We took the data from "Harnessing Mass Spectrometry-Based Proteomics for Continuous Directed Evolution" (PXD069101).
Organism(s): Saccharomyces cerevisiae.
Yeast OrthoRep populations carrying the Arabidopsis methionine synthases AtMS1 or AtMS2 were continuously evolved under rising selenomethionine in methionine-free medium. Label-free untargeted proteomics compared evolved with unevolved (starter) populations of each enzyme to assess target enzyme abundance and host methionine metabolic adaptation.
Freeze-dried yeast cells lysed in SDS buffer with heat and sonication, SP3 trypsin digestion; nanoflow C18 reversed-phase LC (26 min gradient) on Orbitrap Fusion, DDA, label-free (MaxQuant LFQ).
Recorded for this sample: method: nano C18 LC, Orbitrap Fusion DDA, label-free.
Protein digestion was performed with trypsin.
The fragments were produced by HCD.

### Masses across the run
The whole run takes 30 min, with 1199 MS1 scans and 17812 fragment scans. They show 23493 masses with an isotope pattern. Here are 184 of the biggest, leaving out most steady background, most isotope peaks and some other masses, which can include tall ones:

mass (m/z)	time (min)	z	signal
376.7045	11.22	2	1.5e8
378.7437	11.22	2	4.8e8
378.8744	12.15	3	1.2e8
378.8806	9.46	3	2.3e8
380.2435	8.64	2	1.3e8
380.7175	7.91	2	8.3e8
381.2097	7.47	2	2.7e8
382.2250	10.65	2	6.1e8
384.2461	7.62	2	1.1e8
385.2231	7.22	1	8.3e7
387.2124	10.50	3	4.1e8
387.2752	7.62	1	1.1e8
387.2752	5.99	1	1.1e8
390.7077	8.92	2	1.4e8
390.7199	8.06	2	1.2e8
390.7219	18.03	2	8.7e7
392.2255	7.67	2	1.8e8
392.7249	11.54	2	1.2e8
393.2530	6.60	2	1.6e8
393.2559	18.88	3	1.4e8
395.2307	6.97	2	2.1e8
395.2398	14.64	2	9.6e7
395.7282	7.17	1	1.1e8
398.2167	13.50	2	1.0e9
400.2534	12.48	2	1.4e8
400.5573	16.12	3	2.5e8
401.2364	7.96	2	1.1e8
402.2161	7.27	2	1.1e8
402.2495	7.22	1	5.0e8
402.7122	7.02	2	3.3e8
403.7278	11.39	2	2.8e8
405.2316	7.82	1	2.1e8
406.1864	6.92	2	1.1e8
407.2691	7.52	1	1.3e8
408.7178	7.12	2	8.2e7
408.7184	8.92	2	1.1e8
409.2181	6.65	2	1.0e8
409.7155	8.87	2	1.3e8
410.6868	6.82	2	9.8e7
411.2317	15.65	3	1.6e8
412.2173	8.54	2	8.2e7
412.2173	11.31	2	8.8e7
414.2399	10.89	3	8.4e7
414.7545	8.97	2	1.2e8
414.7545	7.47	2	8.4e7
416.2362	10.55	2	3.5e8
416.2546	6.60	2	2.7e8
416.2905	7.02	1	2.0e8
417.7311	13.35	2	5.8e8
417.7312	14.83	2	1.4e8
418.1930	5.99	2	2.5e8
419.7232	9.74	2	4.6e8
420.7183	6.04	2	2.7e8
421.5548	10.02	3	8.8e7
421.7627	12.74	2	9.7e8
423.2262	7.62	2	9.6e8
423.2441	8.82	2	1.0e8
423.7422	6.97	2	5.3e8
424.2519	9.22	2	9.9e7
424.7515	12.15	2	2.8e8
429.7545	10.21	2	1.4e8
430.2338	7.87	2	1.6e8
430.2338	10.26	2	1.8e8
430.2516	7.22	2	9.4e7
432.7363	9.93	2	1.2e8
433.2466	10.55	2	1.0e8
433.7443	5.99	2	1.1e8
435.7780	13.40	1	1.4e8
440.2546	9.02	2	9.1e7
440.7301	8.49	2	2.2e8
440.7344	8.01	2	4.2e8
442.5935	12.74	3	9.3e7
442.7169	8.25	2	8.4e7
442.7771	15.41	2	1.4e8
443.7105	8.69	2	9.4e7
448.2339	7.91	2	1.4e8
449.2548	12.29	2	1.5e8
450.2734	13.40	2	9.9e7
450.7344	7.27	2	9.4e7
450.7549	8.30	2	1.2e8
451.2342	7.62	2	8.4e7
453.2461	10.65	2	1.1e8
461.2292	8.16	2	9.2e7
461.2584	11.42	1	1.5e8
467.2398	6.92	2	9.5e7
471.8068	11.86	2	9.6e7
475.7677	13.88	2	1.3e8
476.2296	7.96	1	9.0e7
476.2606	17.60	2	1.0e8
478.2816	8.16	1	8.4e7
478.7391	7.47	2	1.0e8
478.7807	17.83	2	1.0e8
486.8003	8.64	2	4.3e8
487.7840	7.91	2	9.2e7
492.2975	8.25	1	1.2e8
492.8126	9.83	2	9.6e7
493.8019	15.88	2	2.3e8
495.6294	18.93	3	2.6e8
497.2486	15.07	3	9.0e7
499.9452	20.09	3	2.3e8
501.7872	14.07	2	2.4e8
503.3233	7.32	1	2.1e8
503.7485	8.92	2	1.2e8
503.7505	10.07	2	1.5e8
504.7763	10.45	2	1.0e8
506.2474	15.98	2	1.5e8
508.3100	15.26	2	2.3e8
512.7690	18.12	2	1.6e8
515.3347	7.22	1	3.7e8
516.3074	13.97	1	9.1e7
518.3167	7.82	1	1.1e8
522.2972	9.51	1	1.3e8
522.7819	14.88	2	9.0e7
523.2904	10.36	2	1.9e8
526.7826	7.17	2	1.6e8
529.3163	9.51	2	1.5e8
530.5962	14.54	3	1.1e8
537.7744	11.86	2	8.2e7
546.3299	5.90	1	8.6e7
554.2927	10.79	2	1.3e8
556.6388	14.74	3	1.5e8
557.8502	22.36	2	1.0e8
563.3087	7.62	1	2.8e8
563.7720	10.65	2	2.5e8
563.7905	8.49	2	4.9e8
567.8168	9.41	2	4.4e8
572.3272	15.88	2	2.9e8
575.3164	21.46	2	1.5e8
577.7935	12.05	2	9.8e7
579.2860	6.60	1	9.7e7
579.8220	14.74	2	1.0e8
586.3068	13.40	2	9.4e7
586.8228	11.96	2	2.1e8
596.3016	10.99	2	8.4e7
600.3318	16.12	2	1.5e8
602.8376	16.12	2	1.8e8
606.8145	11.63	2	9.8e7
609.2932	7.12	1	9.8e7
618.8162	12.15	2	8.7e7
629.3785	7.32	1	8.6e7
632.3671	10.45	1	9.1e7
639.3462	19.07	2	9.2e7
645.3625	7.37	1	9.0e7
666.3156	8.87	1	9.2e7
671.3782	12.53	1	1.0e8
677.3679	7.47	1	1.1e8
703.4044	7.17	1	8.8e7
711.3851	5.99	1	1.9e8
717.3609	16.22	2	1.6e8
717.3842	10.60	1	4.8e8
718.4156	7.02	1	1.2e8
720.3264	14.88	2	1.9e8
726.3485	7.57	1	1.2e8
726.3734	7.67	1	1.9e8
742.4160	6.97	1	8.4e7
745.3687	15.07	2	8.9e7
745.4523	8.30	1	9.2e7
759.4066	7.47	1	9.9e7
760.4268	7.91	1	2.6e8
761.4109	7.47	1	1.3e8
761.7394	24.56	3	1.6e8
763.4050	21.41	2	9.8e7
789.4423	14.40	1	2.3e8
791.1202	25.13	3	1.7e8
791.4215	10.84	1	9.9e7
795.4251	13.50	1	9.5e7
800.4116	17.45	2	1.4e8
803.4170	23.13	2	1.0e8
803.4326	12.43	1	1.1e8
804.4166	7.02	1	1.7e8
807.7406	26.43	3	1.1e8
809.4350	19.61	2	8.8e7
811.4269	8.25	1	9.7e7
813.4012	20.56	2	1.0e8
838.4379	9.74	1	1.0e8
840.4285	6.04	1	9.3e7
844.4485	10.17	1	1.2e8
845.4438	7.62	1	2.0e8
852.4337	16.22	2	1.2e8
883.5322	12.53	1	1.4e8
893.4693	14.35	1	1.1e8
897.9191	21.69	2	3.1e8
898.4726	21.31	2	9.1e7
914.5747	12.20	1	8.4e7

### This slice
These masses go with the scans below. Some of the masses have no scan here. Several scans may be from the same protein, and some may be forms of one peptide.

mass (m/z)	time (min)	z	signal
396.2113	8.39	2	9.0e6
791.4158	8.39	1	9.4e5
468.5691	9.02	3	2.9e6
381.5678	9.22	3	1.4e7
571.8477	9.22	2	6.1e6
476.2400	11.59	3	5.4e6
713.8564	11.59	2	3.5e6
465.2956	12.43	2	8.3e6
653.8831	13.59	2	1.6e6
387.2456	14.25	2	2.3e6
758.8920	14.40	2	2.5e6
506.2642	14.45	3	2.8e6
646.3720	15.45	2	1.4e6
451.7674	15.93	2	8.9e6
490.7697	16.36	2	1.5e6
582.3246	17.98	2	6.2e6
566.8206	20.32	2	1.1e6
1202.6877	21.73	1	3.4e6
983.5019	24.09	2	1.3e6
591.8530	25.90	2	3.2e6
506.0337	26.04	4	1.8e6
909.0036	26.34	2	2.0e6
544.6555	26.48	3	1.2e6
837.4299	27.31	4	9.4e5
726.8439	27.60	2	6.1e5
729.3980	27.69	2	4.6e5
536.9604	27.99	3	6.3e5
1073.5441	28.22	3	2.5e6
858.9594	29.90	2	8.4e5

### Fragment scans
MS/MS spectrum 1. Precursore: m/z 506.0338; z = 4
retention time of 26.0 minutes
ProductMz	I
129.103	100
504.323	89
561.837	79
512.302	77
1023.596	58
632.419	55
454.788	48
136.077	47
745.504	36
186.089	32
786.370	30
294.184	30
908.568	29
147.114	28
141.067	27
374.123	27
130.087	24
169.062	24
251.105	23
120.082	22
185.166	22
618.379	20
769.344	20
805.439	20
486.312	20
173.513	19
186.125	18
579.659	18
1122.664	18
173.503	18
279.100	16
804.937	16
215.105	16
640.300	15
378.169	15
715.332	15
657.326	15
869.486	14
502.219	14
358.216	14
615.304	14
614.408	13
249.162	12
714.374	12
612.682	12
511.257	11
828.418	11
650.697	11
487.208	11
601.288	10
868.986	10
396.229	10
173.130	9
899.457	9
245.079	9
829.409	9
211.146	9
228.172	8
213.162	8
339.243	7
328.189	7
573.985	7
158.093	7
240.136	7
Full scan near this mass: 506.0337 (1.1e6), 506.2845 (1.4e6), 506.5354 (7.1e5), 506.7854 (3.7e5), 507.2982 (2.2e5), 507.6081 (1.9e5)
Matches:
1. ANVKDEEIVDYIKPLFK [very strong]
Annotation: 120.082 is imm. F; 129.103 is y1-H2O; 130.087 is y1-NH3; 136.077 is imm. Y; 147.114 is y1; 158.093 is a2; 169.062 is b2-NH3; 185.166 is internal-IV-CO; 186.089 is b2; 211.146 is internal-PL; 213.162 is internal-IV; 215.105 is internal-VD; 228.172 is internal-VK; 245.079 is internal-DE; 251.105 is internal-DY-CO; 279.100 is internal-DY; 294.184 is y2; 328.189 is internal-IVD; 339.243 is internal-IKP; 358.216 is internal-PLF; 374.123 is internal-DEE; 378.169 is internal-VDY; 396.229 is b4-NH3; 454.788 is y7 2+; 486.312 is y4-H2O; 487.208 is internal-DEEI; 502.219 is internal-KDEE; 504.323 is y4; 511.257 is b5-NH3; 512.302 is y8 2+; 561.837 is y9 2+; 579.659 is y14 3+; 612.682 is y15 3+; 618.379 is y10 2+; 632.419 is y5; 640.300 is b6-NH3; 650.697 is y16 3+; 657.326 is b6; 745.504 is y6; 769.344 is b7-NH3; 786.370 is b7; 804.937 is y13 2+; 805.439 is y13 2+ iso1; 868.986 is y14 2+; 869.486 is y14 2+ iso1; 899.457 is b8; 908.568 is y7; 1023.596 is y8; 1122.664 is y9

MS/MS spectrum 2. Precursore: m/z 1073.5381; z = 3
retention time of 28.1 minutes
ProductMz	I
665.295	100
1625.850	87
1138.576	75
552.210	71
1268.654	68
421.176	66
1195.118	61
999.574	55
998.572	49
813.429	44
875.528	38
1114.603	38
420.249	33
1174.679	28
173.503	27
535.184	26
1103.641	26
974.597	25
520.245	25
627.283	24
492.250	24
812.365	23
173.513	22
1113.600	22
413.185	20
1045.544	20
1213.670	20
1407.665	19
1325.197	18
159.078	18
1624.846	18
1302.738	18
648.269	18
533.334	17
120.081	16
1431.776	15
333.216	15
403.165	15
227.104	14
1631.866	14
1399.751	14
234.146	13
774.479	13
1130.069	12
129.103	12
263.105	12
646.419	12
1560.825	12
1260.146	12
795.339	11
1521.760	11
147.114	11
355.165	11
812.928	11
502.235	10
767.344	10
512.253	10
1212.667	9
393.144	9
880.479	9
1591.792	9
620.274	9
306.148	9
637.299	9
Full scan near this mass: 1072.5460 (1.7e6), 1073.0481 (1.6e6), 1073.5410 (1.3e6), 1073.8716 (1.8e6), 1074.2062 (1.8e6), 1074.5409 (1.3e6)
Matches:
1. EPDNNLFLGESNEKAEEQAEVTQLISSVK [very strong]
Annotation: 120.081 is imm. F; 129.103 is y1-H2O; 147.114 is y1; 227.104 is b2; 333.216 is y3; 420.249 is y4; 533.334 is y5; 552.210 is b5-H2O; 646.419 is y6; 665.295 is b6-H2O; 774.479 is y7; 812.365 is b7-H2O; 875.528 is y8; 880.479 is y16 2+; 974.597 is y9; 1045.544 is y19 2+; 1103.641 is y10; 1130.069 is y21-NH3 2+; 1138.576 is y21 2+; 1174.679 is y11; 1195.118 is y22 2+; 1260.146 is y23-NH3 2+; 1268.654 is y23 2+; 1302.738 is y12; 1325.197 is y24 2+; 1431.776 is y13; 1560.825 is y14; 1631.866 is y15

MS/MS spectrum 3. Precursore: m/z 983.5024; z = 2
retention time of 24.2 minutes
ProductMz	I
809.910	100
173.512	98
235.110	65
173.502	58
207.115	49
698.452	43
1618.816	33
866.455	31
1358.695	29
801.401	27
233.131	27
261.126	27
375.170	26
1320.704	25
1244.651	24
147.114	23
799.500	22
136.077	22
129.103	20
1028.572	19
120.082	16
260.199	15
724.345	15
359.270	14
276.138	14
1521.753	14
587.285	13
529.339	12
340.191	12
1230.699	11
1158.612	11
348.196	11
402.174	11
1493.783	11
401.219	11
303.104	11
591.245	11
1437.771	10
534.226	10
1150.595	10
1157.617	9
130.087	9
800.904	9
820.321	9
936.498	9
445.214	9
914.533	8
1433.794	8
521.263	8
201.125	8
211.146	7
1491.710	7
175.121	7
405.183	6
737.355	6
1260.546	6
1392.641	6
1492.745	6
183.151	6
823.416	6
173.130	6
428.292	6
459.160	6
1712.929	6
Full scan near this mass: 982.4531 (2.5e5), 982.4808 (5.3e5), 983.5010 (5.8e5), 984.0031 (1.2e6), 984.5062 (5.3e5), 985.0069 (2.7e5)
Matches:
1. AYLPYNSENDTPLEVLK [very strong]
Annotation: 129.103 is y1-H2O; 130.087 is y1-NH3; 136.077 is imm. Y; 147.114 is y1; 183.151 is internal-LP-CO; 207.115 is a2; 211.146 is internal-LP; 233.131 is internal-PY-CO; 235.110 is b2; 260.199 is y2; 261.126 is internal-PY; 340.191 is internal-PLE; 348.196 is b3; 359.270 is y3; 375.170 is internal-PYN; 591.245 is internal-PYNSE; 698.452 is y6; 799.500 is y7; 800.904 is y14-H2O 2+; 801.401 is y14-NH3 2+; 809.910 is y14 2+; 866.455 is y15 2+; 914.533 is y8; 1028.572 is y9; 1157.617 is y10; 1158.612 is y10 iso1; 1244.651 is y11; 1358.695 is y12; 1521.753 is y13; 1618.816 is y14

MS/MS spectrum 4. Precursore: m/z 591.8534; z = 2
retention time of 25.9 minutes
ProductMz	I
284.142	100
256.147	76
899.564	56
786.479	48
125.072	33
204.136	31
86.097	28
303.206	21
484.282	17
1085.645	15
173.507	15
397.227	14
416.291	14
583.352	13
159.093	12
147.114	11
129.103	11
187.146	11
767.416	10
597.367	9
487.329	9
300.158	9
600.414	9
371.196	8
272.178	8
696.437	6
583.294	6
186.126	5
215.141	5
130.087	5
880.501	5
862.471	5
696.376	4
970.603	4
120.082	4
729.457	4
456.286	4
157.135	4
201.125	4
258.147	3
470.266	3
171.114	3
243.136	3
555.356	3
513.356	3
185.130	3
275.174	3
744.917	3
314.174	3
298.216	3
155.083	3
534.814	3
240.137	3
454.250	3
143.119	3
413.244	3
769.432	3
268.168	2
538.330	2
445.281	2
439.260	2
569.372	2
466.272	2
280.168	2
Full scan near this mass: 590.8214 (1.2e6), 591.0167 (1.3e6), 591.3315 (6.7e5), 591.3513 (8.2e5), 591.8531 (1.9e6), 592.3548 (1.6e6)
Matches:
1. PWLGELALVGK [very strong]
Annotation: 86.097 is imm. L/I; 129.103 is y1-H2O; 130.087 is y1-NH3; 143.119 is internal-LG-CO; 147.114 is y1; 157.135 is internal-LA-CO; 159.093 is imm. W; 171.114 is internal-LG; 185.130 is internal-LA; 186.126 is y2-H2O; 204.136 is y2; 215.141 is internal-EL-CO; 243.136 is internal-EL; 256.147 is a2; 284.142 is b2; 298.216 is internal-LAL; 300.158 is internal-LGE; 303.206 is y3; 314.174 is internal-ELA; 371.196 is internal-GELA; 397.227 is b3; 413.244 is internal-LGEL; 416.291 is y4; 454.250 is b4; 487.329 is y5; 534.814 is y10-NH3 2+; 583.294 is b5; 600.414 is y6; 696.376 is b6; 729.457 is y7; 767.416 is b7; 786.479 is y8; 880.501 is b8; 899.564 is y9; 1085.645 is y10

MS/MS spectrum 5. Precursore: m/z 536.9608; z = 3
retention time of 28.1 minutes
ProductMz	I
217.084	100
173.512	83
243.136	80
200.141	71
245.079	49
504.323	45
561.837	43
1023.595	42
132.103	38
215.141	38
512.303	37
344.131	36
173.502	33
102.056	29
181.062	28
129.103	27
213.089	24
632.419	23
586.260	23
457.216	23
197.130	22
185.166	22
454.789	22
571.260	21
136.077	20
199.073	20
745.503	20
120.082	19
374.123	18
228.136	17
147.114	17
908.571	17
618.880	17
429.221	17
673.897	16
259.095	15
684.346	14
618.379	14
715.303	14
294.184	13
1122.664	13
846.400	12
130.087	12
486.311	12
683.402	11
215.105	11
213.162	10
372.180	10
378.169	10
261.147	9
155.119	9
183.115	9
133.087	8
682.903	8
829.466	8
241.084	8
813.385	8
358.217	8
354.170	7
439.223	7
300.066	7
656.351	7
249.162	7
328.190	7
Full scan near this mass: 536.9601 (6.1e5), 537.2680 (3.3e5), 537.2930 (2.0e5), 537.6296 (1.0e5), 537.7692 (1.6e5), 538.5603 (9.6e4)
Against scan 1, the neutral mass is about 412.25 Da lighter. The peaks in common include scan 1's y6, y7, y7 2+, y8, y8 2+, y9, y9 2+ and y10 2+. Shifted by that mass: that scan's b6 to 245.079 (b2 here), b7 to 374.123 (b3 here).
Matches:
1. DEEIVDYIKPLFK [very strong]
Annotation: 102.056 is imm. E; 120.082 is imm. F; 129.103 is y1-H2O; 130.087 is y1-NH3; 136.077 is imm. Y; 147.114 is y1; 217.084 is a2; 245.079 is b2; 294.184 is y2; 328.190 is internal-IVD; 354.170 is internal-EEI-H2O; 358.217 is internal-PLF; 372.180 is internal-EEI; 374.123 is b3; 378.169 is internal-VDY; 454.789 is y7 2+; 486.311 is y4-H2O; 504.323 is y4; 512.303 is y8 2+; 561.837 is y9 2+; 618.379 is y10 2+; 618.880 is y10 2+ iso1; 632.419 is y5; 673.897 is y11-H2O 2+; 682.903 is y11 2+; 683.402 is y11 2+ iso1; 745.503 is y6; 908.571 is y7; 1023.595 is y8; 1122.664 is y9

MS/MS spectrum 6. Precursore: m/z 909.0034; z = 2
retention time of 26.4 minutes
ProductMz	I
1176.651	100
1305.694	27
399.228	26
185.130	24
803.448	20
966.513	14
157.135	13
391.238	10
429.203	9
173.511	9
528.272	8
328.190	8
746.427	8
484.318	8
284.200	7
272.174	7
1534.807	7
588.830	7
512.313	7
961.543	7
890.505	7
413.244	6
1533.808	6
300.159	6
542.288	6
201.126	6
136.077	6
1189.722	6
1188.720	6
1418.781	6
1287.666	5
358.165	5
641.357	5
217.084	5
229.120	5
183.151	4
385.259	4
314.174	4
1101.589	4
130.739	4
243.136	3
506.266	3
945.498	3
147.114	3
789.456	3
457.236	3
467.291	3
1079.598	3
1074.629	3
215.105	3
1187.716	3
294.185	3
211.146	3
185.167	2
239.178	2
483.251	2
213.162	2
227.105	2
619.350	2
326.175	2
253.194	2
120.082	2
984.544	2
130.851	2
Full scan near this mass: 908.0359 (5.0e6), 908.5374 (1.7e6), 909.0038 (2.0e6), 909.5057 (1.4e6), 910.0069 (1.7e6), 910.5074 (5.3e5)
Matches:
1. ALVDIEPIYGPTYLPR [very strong]
Annotation: 136.077 is imm. Y; 157.135 is a2; 183.151 is internal-PI-CO; 185.130 is b2; 185.167 is internal-LV-CO; 201.126 is internal-DI-CO; 211.146 is internal-PI; 213.162 is internal-LV; 215.105 is internal-VD; 227.105 is internal-EP; 229.120 is internal-DI; 243.136 is internal-IE; 272.174 is y2; 284.200 is b3; 328.190 is internal-LVD; 358.165 is internal-DIE; 385.259 is y3; 399.228 is b4; 457.236 is internal-VDIE; 484.318 is a5; 512.313 is b5; 588.830 is y10 2+; 641.357 is b6; 746.427 is y6; 803.448 is y7; 966.513 is y8; 1079.598 is y9; 1176.651 is y10; 1305.694 is y11; 1418.781 is y12; 1533.808 is y13; 1534.807 is y13 iso1

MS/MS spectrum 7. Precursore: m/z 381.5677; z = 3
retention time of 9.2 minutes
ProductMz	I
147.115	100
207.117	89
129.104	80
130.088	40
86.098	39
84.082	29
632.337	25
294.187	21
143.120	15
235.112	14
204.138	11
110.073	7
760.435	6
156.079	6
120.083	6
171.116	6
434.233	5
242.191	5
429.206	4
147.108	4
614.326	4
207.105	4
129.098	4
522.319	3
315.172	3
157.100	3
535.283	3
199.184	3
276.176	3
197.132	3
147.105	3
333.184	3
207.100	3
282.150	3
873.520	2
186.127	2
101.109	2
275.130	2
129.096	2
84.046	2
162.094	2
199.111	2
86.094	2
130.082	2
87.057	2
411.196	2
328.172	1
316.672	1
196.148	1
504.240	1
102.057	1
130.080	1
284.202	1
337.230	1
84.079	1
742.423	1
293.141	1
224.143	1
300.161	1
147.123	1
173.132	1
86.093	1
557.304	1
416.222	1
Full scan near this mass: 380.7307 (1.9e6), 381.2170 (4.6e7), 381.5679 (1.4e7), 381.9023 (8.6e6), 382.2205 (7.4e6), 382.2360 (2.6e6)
Matches:
1. VGIIKPTTEGK [very strong]
Annotation: 84.046 is imm. E-H2O; 84.082 is imm. K-NH3; 86.098 is imm. L/I; 101.109 is imm. K; 102.057 is imm. E; 129.104 is a2; 130.088 is y1-NH3; 143.120 is internal-GI-CO; 147.115 is y1; 157.100 is b2; 171.116 is internal-GI; 186.127 is y2-H2O; 199.111 is internal-PT; 204.138 is y2; 242.191 is a3; 282.150 is internal-PTT-H2O; 284.202 is internal-GII; 300.161 is internal-PTT; 315.172 is y3-H2O; 316.672 is y6 2+; 333.184 is y3; 416.222 is y4-H2O; 429.206 is internal-PTTE; 434.233 is y4; 522.319 is y10 2+; 535.283 is y5; 614.326 is y6-H2O; 632.337 is y6; 742.423 is y7-H2O; 760.435 is y7; 873.520 is y8

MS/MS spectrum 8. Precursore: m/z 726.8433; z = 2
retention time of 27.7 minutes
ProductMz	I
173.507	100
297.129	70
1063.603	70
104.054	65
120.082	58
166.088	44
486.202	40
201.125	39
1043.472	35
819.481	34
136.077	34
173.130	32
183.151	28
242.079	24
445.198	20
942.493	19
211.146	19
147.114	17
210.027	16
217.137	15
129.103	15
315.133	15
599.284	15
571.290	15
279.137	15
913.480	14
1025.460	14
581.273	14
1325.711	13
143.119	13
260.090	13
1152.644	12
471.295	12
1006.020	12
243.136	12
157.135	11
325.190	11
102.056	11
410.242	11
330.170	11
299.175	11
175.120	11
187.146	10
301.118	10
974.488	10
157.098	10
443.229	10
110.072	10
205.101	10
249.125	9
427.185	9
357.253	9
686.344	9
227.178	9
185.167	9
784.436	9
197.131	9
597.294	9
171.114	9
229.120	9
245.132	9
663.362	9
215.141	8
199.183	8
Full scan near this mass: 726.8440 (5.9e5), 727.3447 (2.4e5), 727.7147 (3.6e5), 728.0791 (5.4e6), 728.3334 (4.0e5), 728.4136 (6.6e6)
Matches:
1. SLEDLGAGDQGIMF [very strong]
Annotation: 102.056 is imm. E; 104.054 is imm. M; 120.082 is imm. F; 166.088 is y1; 173.130 is a2; 201.125 is b2; 297.129 is y2; 299.175 is internal-QGI; 301.118 is internal-GDQ; 330.170 is b3; 427.185 is b4-H2O; 445.198 is b4; 597.294 is b6-H2O; 686.344 is b7; 1025.460 is b11-H2O; 1043.472 is b11

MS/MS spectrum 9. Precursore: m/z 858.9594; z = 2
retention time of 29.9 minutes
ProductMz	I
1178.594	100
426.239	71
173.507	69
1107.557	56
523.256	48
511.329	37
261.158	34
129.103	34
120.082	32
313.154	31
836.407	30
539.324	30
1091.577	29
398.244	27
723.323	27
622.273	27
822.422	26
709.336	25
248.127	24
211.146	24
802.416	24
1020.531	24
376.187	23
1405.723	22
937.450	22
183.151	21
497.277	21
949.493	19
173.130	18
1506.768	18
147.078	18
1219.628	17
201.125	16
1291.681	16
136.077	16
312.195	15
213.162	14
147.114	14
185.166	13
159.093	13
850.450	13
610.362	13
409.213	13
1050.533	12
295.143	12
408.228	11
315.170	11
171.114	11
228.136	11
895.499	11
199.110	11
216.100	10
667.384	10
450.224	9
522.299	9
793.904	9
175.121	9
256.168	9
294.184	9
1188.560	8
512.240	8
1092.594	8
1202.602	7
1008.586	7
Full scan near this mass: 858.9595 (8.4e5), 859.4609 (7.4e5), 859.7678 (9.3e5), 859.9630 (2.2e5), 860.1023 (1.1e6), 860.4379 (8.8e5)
Matches:
1. LPTNIAGLDLWFDNK [very strong]
Annotation: 120.082 is imm. F; 129.103 is y1-H2O; 147.114 is y1; 159.093 is imm. W; 171.114 is internal-GL; 183.151 is a2; 199.110 is internal-PT; 211.146 is b2; 216.100 is internal-TN; 228.136 is internal-NI; 261.158 is y2; 294.184 is b3-H2O; 295.143 is internal-PTN-H2O; 312.195 is b3; 313.154 is internal-PTN; 376.187 is y3; 398.244 is a4; 408.228 is b4-H2O; 409.213 is b4-NH3; 426.239 is b4; 497.277 is internal-PTNIA; 511.329 is a5; 522.299 is b5-NH3; 523.256 is y4; 539.324 is b5; 610.362 is b6; 667.384 is b7; 709.336 is y5; 793.904 is y14-NH3 2+; 802.416 is y14 2+; 822.422 is y6; 850.450 is prec-NH3 2+; 895.499 is b9; 937.450 is y7; 1008.586 is b10; 1050.533 is y8; 1107.557 is y9; 1178.594 is y10; 1291.681 is y11; 1405.723 is y12; 1506.768 is y13

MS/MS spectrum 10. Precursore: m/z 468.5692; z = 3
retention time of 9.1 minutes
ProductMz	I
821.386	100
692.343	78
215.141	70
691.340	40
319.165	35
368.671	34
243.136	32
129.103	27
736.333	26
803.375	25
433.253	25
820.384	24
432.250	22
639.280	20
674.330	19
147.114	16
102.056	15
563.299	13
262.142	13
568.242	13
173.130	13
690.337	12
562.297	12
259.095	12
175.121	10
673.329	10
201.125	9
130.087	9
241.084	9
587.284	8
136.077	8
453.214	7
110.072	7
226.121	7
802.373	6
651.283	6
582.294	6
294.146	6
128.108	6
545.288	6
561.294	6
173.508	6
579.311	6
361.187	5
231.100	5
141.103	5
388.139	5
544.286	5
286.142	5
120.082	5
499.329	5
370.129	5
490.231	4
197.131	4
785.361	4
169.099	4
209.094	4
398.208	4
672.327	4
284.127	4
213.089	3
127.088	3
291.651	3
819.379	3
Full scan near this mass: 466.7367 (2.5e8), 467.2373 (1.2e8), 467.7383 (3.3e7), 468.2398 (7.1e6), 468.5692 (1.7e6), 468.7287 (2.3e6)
Matches: no reliable match

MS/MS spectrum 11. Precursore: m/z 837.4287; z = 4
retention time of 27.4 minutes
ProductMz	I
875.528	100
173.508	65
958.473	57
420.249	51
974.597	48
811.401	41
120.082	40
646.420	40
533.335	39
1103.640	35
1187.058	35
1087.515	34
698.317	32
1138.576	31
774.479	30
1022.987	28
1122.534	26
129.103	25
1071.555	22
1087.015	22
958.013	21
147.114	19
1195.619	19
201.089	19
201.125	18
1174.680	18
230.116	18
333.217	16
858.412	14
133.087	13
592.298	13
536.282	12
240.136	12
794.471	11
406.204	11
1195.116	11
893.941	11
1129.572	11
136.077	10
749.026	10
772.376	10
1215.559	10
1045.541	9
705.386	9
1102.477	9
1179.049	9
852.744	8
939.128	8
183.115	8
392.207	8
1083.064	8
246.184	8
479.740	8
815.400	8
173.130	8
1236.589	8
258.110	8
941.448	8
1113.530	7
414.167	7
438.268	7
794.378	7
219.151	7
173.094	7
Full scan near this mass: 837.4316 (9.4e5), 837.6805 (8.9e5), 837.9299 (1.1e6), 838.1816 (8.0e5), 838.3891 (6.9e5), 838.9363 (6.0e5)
Against scan 2, the neutral mass is about 128.09 Da heavier. The peaks in common include that scan's y7, y8, y9, y10, y11, y19 2+, y21 2+ and y22 2+.
Matches:
1. KEPDNNLFLGESNEKAEEQAEVTQLISSVK [very strong]
Annotation: 120.082 is imm. F; 129.103 is y1-H2O; 147.114 is y1; 173.094 is internal-AE-CO; 173.130 is internal-VT-CO; 183.115 is internal-VT-H2O; 201.089 is internal-AE; 201.125 is internal-VT; 230.116 is internal-TQ; 240.136 is b2-H2O; 246.184 is y2; 258.110 is internal-EQ; 333.217 is y3; 406.204 is b7 2+; 420.249 is y4; 438.268 is y8 2+; 479.740 is b8 2+; 533.335 is y5; 536.282 is b9 2+; 646.420 is y6; 698.317 is b6; 774.479 is y7; 794.378 is b14 2+; 811.401 is b7; 875.528 is y8; 893.941 is b16 2+; 941.448 is b8-NH3; 958.473 is b8; 974.597 is y9; 1022.987 is b18 2+; 1045.541 is y19 2+; 1071.555 is b9; 1087.015 is b19 2+; 1087.515 is b19 2+ iso1; 1103.640 is y10; 1113.530 is b20-H2O 2+; 1122.534 is b20 2+; 1129.572 is y21-H2O 2+; 1138.576 is y21 2+; 1174.680 is y11; 1187.058 is b21 2+; 1195.116 is y22 2+; 1195.619 is y22 2+ iso1; 1236.589 is b22 2+

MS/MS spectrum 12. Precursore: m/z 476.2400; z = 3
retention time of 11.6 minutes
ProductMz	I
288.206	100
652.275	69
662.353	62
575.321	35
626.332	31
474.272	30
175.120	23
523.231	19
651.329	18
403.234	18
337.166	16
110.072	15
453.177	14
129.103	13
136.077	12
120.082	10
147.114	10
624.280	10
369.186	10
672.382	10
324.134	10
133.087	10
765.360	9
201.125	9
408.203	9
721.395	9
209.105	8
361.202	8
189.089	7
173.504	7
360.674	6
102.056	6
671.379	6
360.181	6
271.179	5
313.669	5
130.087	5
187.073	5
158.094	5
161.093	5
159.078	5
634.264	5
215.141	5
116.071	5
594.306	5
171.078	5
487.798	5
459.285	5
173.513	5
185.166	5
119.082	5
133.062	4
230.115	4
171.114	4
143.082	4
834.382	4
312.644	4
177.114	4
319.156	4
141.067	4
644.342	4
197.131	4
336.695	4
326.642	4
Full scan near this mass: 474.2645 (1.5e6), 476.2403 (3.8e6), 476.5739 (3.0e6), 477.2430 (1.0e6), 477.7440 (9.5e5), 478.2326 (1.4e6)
Matches:
1. AQHADEISTADLR [very strong]
Annotation: 102.056 is imm. E; 110.072 is imm. H; 158.094 is y1-NH3; 159.078 is internal-AD-CO; 161.093 is internal-ST-CO; 171.078 is internal-ST-H2O; 175.120 is y1; 187.073 is internal-AD; 189.089 is internal-ST; 201.125 is internal-IS; 209.105 is internal-HA; 271.179 is y2-NH3; 288.206 is y2; 319.156 is b3-H2O; 324.134 is internal-HAD; 326.642 is b6 2+; 337.166 is b3; 403.234 is y3; 408.203 is b4; 453.177 is internal-HADE; 474.272 is y4; 523.231 is b5; 575.321 is y5; 624.280 is a6; 634.264 is b6-H2O; 644.342 is y6-H2O; 652.275 is b6; 662.353 is y6; 765.360 is b7; 834.382 is b8-H2O

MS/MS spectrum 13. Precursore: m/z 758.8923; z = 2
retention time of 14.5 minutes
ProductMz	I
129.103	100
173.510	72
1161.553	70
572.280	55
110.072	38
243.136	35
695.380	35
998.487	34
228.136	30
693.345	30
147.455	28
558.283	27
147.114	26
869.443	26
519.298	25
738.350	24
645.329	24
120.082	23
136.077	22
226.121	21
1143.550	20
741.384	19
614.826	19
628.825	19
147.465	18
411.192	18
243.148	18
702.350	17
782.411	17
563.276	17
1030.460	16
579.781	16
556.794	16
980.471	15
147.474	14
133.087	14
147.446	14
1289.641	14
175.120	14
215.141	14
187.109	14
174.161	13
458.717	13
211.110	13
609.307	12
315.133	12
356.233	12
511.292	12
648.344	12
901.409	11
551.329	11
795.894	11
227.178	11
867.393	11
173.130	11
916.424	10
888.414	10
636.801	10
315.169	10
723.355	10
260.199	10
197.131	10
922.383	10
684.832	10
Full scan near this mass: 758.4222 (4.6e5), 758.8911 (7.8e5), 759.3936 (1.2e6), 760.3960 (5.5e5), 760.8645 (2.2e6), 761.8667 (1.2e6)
Matches:
1. INKYESSPSHIEL [very strong]
Annotation: 110.072 is imm. H; 136.077 is imm. Y; 211.110 is b2-NH3; 228.136 is b2; 243.136 is y2-H2O; 243.148 is internal-NK; 356.233 is b3; 511.292 is y4; 519.298 is b4; 563.276 is b10-H2O 2+; 572.280 is b10 2+; 628.825 is b11 2+; 645.329 is y11 2+; 648.344 is b5; 684.832 is b12-NH3 2+; 693.345 is b12 2+; 695.380 is y6; 702.350 is y12 2+; 782.411 is y7; 869.443 is y8; 980.471 is y9-H2O; 998.487 is y9; 1143.550 is b10; 1161.553 is y10; 1289.641 is y11

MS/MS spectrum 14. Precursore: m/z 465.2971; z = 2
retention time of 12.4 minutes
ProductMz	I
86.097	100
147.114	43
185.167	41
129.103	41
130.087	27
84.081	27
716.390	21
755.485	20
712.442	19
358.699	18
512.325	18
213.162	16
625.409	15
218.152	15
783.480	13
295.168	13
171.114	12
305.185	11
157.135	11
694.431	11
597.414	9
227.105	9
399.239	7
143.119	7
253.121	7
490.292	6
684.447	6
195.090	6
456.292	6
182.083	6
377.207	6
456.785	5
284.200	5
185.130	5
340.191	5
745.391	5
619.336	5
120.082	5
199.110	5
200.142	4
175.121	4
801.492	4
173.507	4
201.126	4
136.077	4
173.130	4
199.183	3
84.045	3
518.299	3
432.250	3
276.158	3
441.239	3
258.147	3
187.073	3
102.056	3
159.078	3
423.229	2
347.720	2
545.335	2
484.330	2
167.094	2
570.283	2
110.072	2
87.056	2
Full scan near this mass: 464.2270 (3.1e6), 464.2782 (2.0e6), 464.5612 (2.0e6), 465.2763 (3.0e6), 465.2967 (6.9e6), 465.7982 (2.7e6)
Matches:
1. RLELLSAK [very strong]
Annotation: 84.045 is imm. E-H2O; 84.081 is imm. K-NH3; 86.097 is imm. L/I; 102.056 is imm. E; 129.103 is y1-H2O; 130.087 is y1-NH3; 147.114 is y1; 159.078 is internal-SA; 200.142 is y2-H2O; 201.126 is y2-NH3; 218.152 is y2; 305.185 is y3; 347.720 is b6-H2O 2+; 399.239 is b3; 456.292 is prec-H2O 2+; 456.785 is prec-NH3 2+; 484.330 is a4; 512.325 is b4; 597.414 is a5; 625.409 is b5; 684.447 is a6; 694.431 is b6-H2O; 712.442 is b6; 755.485 is a7; 783.480 is b7

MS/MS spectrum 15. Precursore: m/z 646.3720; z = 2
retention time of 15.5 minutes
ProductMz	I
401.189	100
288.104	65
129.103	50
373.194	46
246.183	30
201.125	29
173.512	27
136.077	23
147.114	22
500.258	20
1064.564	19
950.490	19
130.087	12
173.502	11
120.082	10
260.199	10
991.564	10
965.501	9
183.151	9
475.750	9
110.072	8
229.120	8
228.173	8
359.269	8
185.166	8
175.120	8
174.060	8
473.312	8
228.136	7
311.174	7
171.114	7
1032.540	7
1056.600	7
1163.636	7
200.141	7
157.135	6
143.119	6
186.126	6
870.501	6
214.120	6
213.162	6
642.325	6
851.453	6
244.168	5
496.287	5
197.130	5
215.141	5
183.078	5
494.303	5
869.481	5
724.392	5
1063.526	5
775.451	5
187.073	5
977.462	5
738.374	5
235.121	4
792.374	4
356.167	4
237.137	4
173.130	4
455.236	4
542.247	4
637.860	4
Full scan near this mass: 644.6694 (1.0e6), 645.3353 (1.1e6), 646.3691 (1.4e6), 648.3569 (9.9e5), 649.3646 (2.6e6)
Matches:
1. KVVNLEDAYIK [very strong]
Annotation: 129.103 is y1-H2O; 130.087 is y1-NH3; 136.077 is imm. Y; 147.114 is y1; 228.173 is b2; 260.199 is y2; 494.303 is y4; 637.860 is prec-NH3 2+; 738.374 is y6; 851.453 is y7; 869.481 is b8; 965.501 is y8; 1032.540 is b9; 1064.564 is y9; 1163.636 is y10

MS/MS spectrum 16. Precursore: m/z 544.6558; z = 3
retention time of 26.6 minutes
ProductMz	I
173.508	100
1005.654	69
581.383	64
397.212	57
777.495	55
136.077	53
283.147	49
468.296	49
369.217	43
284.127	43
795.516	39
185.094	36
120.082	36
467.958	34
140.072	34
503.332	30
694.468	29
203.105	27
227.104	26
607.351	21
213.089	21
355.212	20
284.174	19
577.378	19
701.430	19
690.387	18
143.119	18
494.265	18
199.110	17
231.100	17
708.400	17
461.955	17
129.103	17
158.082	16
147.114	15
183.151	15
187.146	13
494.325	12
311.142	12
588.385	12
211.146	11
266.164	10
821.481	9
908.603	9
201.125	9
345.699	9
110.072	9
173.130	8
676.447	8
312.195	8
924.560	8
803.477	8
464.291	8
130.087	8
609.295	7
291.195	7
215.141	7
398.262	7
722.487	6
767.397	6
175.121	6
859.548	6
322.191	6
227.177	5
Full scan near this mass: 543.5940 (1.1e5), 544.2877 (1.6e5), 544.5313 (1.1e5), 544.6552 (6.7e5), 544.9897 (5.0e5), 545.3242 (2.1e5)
Matches:
1. ETPEGLPLTILLAHK [very strong]
Annotation: 110.072 is imm. H; 129.103 is y1-H2O; 130.087 is y1-NH3; 147.114 is y1; 203.105 is a2; 213.089 is b2-H2O; 231.100 is b2; 266.164 is y2-H2O; 284.127 is internal-PEG; 284.174 is y2; 291.195 is y5 2+; 312.195 is internal-PLT; 322.191 is internal-LAH; 355.212 is y3; 397.212 is internal-PEGL; 398.262 is y7 2+; 467.958 is y13 3+; 468.296 is y4; 494.265 is internal-PEGLP; 494.325 is y9-H2O 2+; 503.332 is y9 2+; 581.383 is y5; 588.385 is y11 2+; 607.351 is internal-PEGLPL; 609.295 is b6-H2O; 694.468 is y6; 701.430 is y13 2+; 795.516 is y7; 908.603 is y8; 1005.654 is y9

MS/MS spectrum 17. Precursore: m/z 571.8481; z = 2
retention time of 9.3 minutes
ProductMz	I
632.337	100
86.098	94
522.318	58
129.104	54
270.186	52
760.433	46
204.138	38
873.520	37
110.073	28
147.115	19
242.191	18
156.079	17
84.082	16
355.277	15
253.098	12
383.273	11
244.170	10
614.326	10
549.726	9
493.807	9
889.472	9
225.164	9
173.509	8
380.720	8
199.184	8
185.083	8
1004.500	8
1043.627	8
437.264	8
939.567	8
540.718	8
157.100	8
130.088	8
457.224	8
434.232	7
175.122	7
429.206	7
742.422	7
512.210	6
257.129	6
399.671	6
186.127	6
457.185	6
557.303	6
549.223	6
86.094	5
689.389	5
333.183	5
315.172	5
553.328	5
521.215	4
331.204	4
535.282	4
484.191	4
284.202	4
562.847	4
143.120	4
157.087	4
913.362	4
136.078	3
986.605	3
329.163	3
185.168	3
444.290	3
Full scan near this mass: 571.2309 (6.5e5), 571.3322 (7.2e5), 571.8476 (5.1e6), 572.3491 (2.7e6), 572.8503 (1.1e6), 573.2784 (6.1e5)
The same neutral mass as scan 7, in a different charge state and at about the same time. The peaks in common include that scan's y2, y3, y4, y5, y6, y7, y8 and y10 2+.
Matches:
1. VGIIKPTTEGK [very strong]
Annotation: 84.082 is imm. K-NH3; 86.098 is imm. L/I; 129.104 is a2; 130.088 is y1-NH3; 147.115 is y1; 157.100 is b2; 186.127 is y2-H2O; 204.138 is y2; 242.191 is a3; 270.186 is b3; 284.202 is internal-GII; 315.172 is y3-H2O; 333.183 is y3; 355.277 is a4; 380.720 is y7 2+; 383.273 is b4; 429.206 is internal-PTTE; 434.232 is y4; 437.264 is y8 2+; 493.807 is y9 2+; 522.318 is y10 2+; 535.282 is y5; 562.847 is prec-H2O 2+; 614.326 is y6-H2O; 632.337 is y6; 742.422 is y7-H2O; 760.433 is y7; 873.520 is y8; 939.567 is b9; 986.605 is y9; 1043.627 is y10

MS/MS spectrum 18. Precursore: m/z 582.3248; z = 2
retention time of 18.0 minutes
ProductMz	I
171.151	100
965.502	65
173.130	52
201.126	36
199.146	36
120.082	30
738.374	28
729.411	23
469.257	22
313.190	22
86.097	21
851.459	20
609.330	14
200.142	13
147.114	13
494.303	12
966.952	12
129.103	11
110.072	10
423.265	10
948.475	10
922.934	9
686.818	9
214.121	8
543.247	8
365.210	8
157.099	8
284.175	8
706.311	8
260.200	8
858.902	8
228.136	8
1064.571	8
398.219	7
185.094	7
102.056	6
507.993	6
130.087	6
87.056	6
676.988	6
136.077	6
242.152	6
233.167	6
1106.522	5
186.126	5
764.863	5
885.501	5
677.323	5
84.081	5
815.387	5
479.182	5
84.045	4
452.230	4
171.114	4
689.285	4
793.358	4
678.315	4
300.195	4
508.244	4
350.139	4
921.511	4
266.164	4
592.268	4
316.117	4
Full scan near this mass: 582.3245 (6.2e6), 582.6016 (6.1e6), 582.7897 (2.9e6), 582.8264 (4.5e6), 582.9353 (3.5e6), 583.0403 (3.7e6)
Relative to scan 15, this peptide measures about 128.09 Da lighter. The peaks in common include that scan's y1, y2, y4, y6, y7, y8 and y9.
Matches:
1. VVNLEDAYIK [very strong]
Annotation: 84.045 is imm. E-H2O; 84.081 is imm. K-NH3; 86.097 is imm. L/I; 87.056 is imm. N; 102.056 is imm. E; 129.103 is y1-H2O; 130.087 is y1-NH3; 136.077 is imm. Y; 147.114 is y1; 171.151 is a2; 186.126 is internal-VN-CO; 199.146 is b2; 200.142 is internal-NL-CO; 214.121 is internal-VN; 228.136 is internal-NL; 260.200 is y2; 313.190 is b3; 316.117 is internal-EDA; 350.139 is internal-DAY; 423.265 is y3; 479.182 is internal-EDAY; 494.303 is y4; 609.330 is y5; 738.374 is y6; 851.459 is y7; 948.475 is y8-NH3; 965.502 is y8; 1064.571 is y9

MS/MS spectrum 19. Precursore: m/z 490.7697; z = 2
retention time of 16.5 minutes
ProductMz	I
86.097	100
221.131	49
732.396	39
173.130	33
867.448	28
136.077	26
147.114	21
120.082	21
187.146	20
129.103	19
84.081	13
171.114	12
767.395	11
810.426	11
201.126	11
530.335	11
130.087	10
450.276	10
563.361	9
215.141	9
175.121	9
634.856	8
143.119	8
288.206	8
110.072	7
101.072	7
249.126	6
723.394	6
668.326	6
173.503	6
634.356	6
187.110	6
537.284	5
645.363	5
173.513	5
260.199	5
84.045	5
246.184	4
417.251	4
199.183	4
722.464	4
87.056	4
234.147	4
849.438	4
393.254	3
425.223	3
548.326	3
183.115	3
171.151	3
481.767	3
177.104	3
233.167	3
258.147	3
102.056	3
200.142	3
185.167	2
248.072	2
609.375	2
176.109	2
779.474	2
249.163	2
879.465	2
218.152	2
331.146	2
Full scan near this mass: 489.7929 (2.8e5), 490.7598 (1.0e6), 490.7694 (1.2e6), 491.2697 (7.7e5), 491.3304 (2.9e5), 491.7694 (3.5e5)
Matches:
1. LGSC[Carbamidomethyl]LGFVK [very strong]
Annotation: 84.081 is imm. K-NH3; 86.097 is imm. L/I; 120.082 is imm. F; 129.103 is y1-H2O; 130.087 is y1-NH3; 143.119 is a2; 147.114 is y1; 171.114 is b2; 246.184 is y2; 258.147 is b3; 331.146 is internal-C[Carbamidomethyl]LG; 393.254 is y3; 417.251 is internal-LGFV; 425.223 is y8-H2O 2+; 450.276 is y4; 481.767 is prec-H2O 2+; 563.361 is y5; 723.394 is y6; 810.426 is y7; 849.438 is y8-H2O; 867.448 is y8

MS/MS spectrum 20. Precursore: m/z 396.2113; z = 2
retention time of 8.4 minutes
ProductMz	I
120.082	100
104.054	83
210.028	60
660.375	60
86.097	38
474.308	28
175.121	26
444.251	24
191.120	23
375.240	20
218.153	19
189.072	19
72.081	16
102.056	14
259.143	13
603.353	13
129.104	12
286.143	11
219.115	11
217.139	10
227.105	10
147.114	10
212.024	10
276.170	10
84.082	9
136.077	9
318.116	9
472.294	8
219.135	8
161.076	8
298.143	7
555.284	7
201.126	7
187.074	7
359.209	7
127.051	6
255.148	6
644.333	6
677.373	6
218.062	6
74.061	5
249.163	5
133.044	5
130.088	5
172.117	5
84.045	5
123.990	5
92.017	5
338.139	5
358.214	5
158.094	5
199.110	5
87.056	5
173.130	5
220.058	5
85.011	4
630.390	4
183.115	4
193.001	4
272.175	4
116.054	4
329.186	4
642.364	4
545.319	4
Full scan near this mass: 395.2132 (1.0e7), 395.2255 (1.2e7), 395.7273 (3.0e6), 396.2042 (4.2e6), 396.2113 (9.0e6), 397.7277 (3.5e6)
Matches:
1. MGEVVTR [very strong]
Annotation: 72.081 is imm. V; 74.061 is imm. T; 84.045 is imm. E-H2O; 102.056 is imm. E; 104.054 is imm. M; 158.094 is y1-NH3; 161.076 is a2; 175.121 is y1; 189.072 is b2; 259.143 is y2-NH3; 276.170 is y2; 286.143 is internal-GEV; 318.116 is b3; 358.214 is y3-NH3; 375.240 is y3; 474.308 is y4; 603.353 is y5; 642.364 is y6-H2O; 660.375 is y6

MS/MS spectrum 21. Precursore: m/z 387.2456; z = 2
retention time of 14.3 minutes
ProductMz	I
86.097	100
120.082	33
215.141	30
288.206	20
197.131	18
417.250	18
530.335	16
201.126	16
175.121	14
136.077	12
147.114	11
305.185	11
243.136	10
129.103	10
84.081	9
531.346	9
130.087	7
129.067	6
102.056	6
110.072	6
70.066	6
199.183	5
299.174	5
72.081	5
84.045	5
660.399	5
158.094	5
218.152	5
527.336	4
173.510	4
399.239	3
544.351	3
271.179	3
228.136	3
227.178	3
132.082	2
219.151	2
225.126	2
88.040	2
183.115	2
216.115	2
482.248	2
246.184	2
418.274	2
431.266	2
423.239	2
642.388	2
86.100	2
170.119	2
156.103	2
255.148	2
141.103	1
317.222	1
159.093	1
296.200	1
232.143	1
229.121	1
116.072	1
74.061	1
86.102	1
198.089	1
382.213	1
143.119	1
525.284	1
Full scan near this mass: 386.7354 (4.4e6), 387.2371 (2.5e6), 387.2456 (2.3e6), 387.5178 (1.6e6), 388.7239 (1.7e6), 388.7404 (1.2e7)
Against scan 14, this peptide measures about 156.10 Da lighter. The peaks in common include scan 14's y1, y2 and y3. Shifted by that mass: scan 14's b3 to 243.136 (b2 here).
Matches:
1. LELLSAK [strong]
2. LEILSAK [very weak]
Annotation for the first candidate: 84.045 is imm. E-H2O; 84.081 is imm. K-NH3; 86.097 is imm. L/I; 102.056 is imm. E; 129.103 is y1-H2O; 130.087 is y1-NH3; 147.114 is y1; 199.183 is internal-LL-CO; 201.126 is y2-NH3; 215.141 is a2; 218.152 is y2; 225.126 is b2-H2O; 227.178 is internal-LL; 243.136 is b2; 305.185 is y3; 418.274 is y4; 642.388 is y6-H2O; 660.399 is y6

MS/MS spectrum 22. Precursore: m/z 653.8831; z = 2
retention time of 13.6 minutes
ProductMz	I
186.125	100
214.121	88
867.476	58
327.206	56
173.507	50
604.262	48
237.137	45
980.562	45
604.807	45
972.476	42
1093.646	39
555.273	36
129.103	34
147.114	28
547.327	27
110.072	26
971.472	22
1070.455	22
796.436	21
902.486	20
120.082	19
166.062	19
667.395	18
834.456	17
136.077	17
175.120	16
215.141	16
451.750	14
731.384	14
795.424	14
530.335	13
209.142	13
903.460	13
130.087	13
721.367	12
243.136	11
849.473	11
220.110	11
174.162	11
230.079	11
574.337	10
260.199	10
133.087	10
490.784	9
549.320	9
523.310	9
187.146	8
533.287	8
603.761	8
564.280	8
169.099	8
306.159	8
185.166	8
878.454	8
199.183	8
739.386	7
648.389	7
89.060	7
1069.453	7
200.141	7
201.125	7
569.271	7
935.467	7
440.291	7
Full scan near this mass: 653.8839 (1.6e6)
Matches:
1. NVLLAEHAQALK [very strong]
Annotation: 110.072 is imm. H; 129.103 is y1-H2O; 130.087 is y1-NH3; 147.114 is y1; 186.125 is a2; 214.121 is b2; 260.199 is y2; 327.206 is b3; 440.291 is b4; 490.784 is y9 2+; 530.335 is y5; 547.327 is y10 2+; 667.395 is y6; 796.436 is y7; 849.473 is y8-H2O; 867.476 is y8; 980.562 is y9; 1093.646 is y10

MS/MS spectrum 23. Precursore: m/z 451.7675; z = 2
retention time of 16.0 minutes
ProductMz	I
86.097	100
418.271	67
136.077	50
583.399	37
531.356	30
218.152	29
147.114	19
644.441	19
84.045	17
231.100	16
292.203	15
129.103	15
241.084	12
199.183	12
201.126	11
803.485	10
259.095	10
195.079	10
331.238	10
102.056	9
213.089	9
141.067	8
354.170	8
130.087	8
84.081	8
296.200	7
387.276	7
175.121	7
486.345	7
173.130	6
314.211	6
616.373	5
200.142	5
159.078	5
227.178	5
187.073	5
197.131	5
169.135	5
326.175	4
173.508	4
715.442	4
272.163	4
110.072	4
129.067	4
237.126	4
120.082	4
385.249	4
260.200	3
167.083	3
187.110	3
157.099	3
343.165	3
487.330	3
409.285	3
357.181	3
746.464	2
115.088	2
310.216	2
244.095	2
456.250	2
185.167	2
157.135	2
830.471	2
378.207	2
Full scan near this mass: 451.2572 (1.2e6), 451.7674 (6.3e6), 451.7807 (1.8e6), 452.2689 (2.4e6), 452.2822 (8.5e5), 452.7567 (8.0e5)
Matches:
1. EELISLAK [very strong]
Annotation: 84.045 is imm. E-H2O; 84.081 is imm. K-NH3; 86.097 is imm. L/I; 102.056 is a1; 129.103 is y1-H2O; 130.087 is y1-NH3; 147.114 is y1; 199.183 is internal-LI-CO; 200.142 is y2-H2O; 201.126 is y2-NH3; 218.152 is y2; 227.178 is internal-LI; 231.100 is a2; 241.084 is b2-H2O; 259.095 is b2; 272.163 is internal-SLA; 314.211 is y3-NH3; 331.238 is y3; 354.170 is b3-H2O; 385.249 is internal-ISLA; 418.271 is y4; 531.356 is y5; 644.441 is y6

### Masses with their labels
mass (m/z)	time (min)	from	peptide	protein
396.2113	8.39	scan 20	MGEVVTR	GUS1
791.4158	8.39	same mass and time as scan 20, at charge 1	MGEVVTR	GUS1
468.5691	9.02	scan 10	unknown	-
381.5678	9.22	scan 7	VGIIKPTTEGK	MET5
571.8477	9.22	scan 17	VGIIKPTTEGK	MET5
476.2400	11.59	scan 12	AQHADEISTADLR	SAM2
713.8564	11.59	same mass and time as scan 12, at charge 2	AQHADEISTADLR	SAM2
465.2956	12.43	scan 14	RLELLSAK	MET5
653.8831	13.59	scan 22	NVLLAEHAQALK	FMO1
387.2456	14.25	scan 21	LELLSAK	MET5 (or a close relative)
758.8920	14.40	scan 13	INKYESSPSHIEL	RPL17A (or a close relative)
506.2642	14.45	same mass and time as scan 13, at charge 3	INKYESSPSHIEL	RPL17A (or a close relative)
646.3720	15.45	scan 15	KVVNLEDAYIK	MET5
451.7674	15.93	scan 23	EELISLAK	MET5
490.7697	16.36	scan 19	LGSC[Carbamidomethyl]LGFVK	MET5
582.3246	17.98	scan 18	VVNLEDAYIK	MET5
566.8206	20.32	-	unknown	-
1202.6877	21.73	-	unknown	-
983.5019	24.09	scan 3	AYLPYNSENDTPLEVLK	MET5
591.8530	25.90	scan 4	PWLGELALVGK	MET5
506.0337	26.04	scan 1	ANVKDEEIVDYIKPLFK	MET5
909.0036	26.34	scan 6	ALVDIEPIYGPTYLPR	MET5
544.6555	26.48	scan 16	ETPEGLPLTILLAHK	SAM2 (or a close relative)
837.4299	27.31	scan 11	KEPDNNLFLGESNEKAEEQAEVTQLISSVK	MET5
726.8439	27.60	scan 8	SLEDLGAGDQGIMF	SAM2
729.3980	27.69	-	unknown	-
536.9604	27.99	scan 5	DEEIVDYIKPLFK	MET5
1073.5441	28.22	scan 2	EPDNNLFLGESNEKAEEQAEVTQLISSVK	MET5
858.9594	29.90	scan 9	LPTNIAGLDLWFDNK	FMO1

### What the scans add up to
- Scans 1, 2, 3, 4, 5, 6, 7, 11, 14, 15, 17, 18, 19, 21 and 23: 14 peptides of Sulfite reductase [NADPH] subunit beta (MET5, P47169). These scans cover residues 312-352, 393-400, 569-585, 796-803, 1058-1073, 1131-1139, 1352-1362, 1386-1402 and 1421-1431 of its 1442 residues. 1 of the peptides could also come from a close relative.
- Scans 8, 12 and 16: 3 peptides of S-adenosylmethionine synthase 2 (SAM2, P19358). These scans cover residues 115-128, 134-148 and 196-208 of its 384 residues. 1 of the peptides could also come from a close relative.
- Scans 9 and 22: 2 peptides of Thiol-specific monooxygenase (FMO1, P38866). These scans cover residues 158-172 and 408-419 of its 432 residues.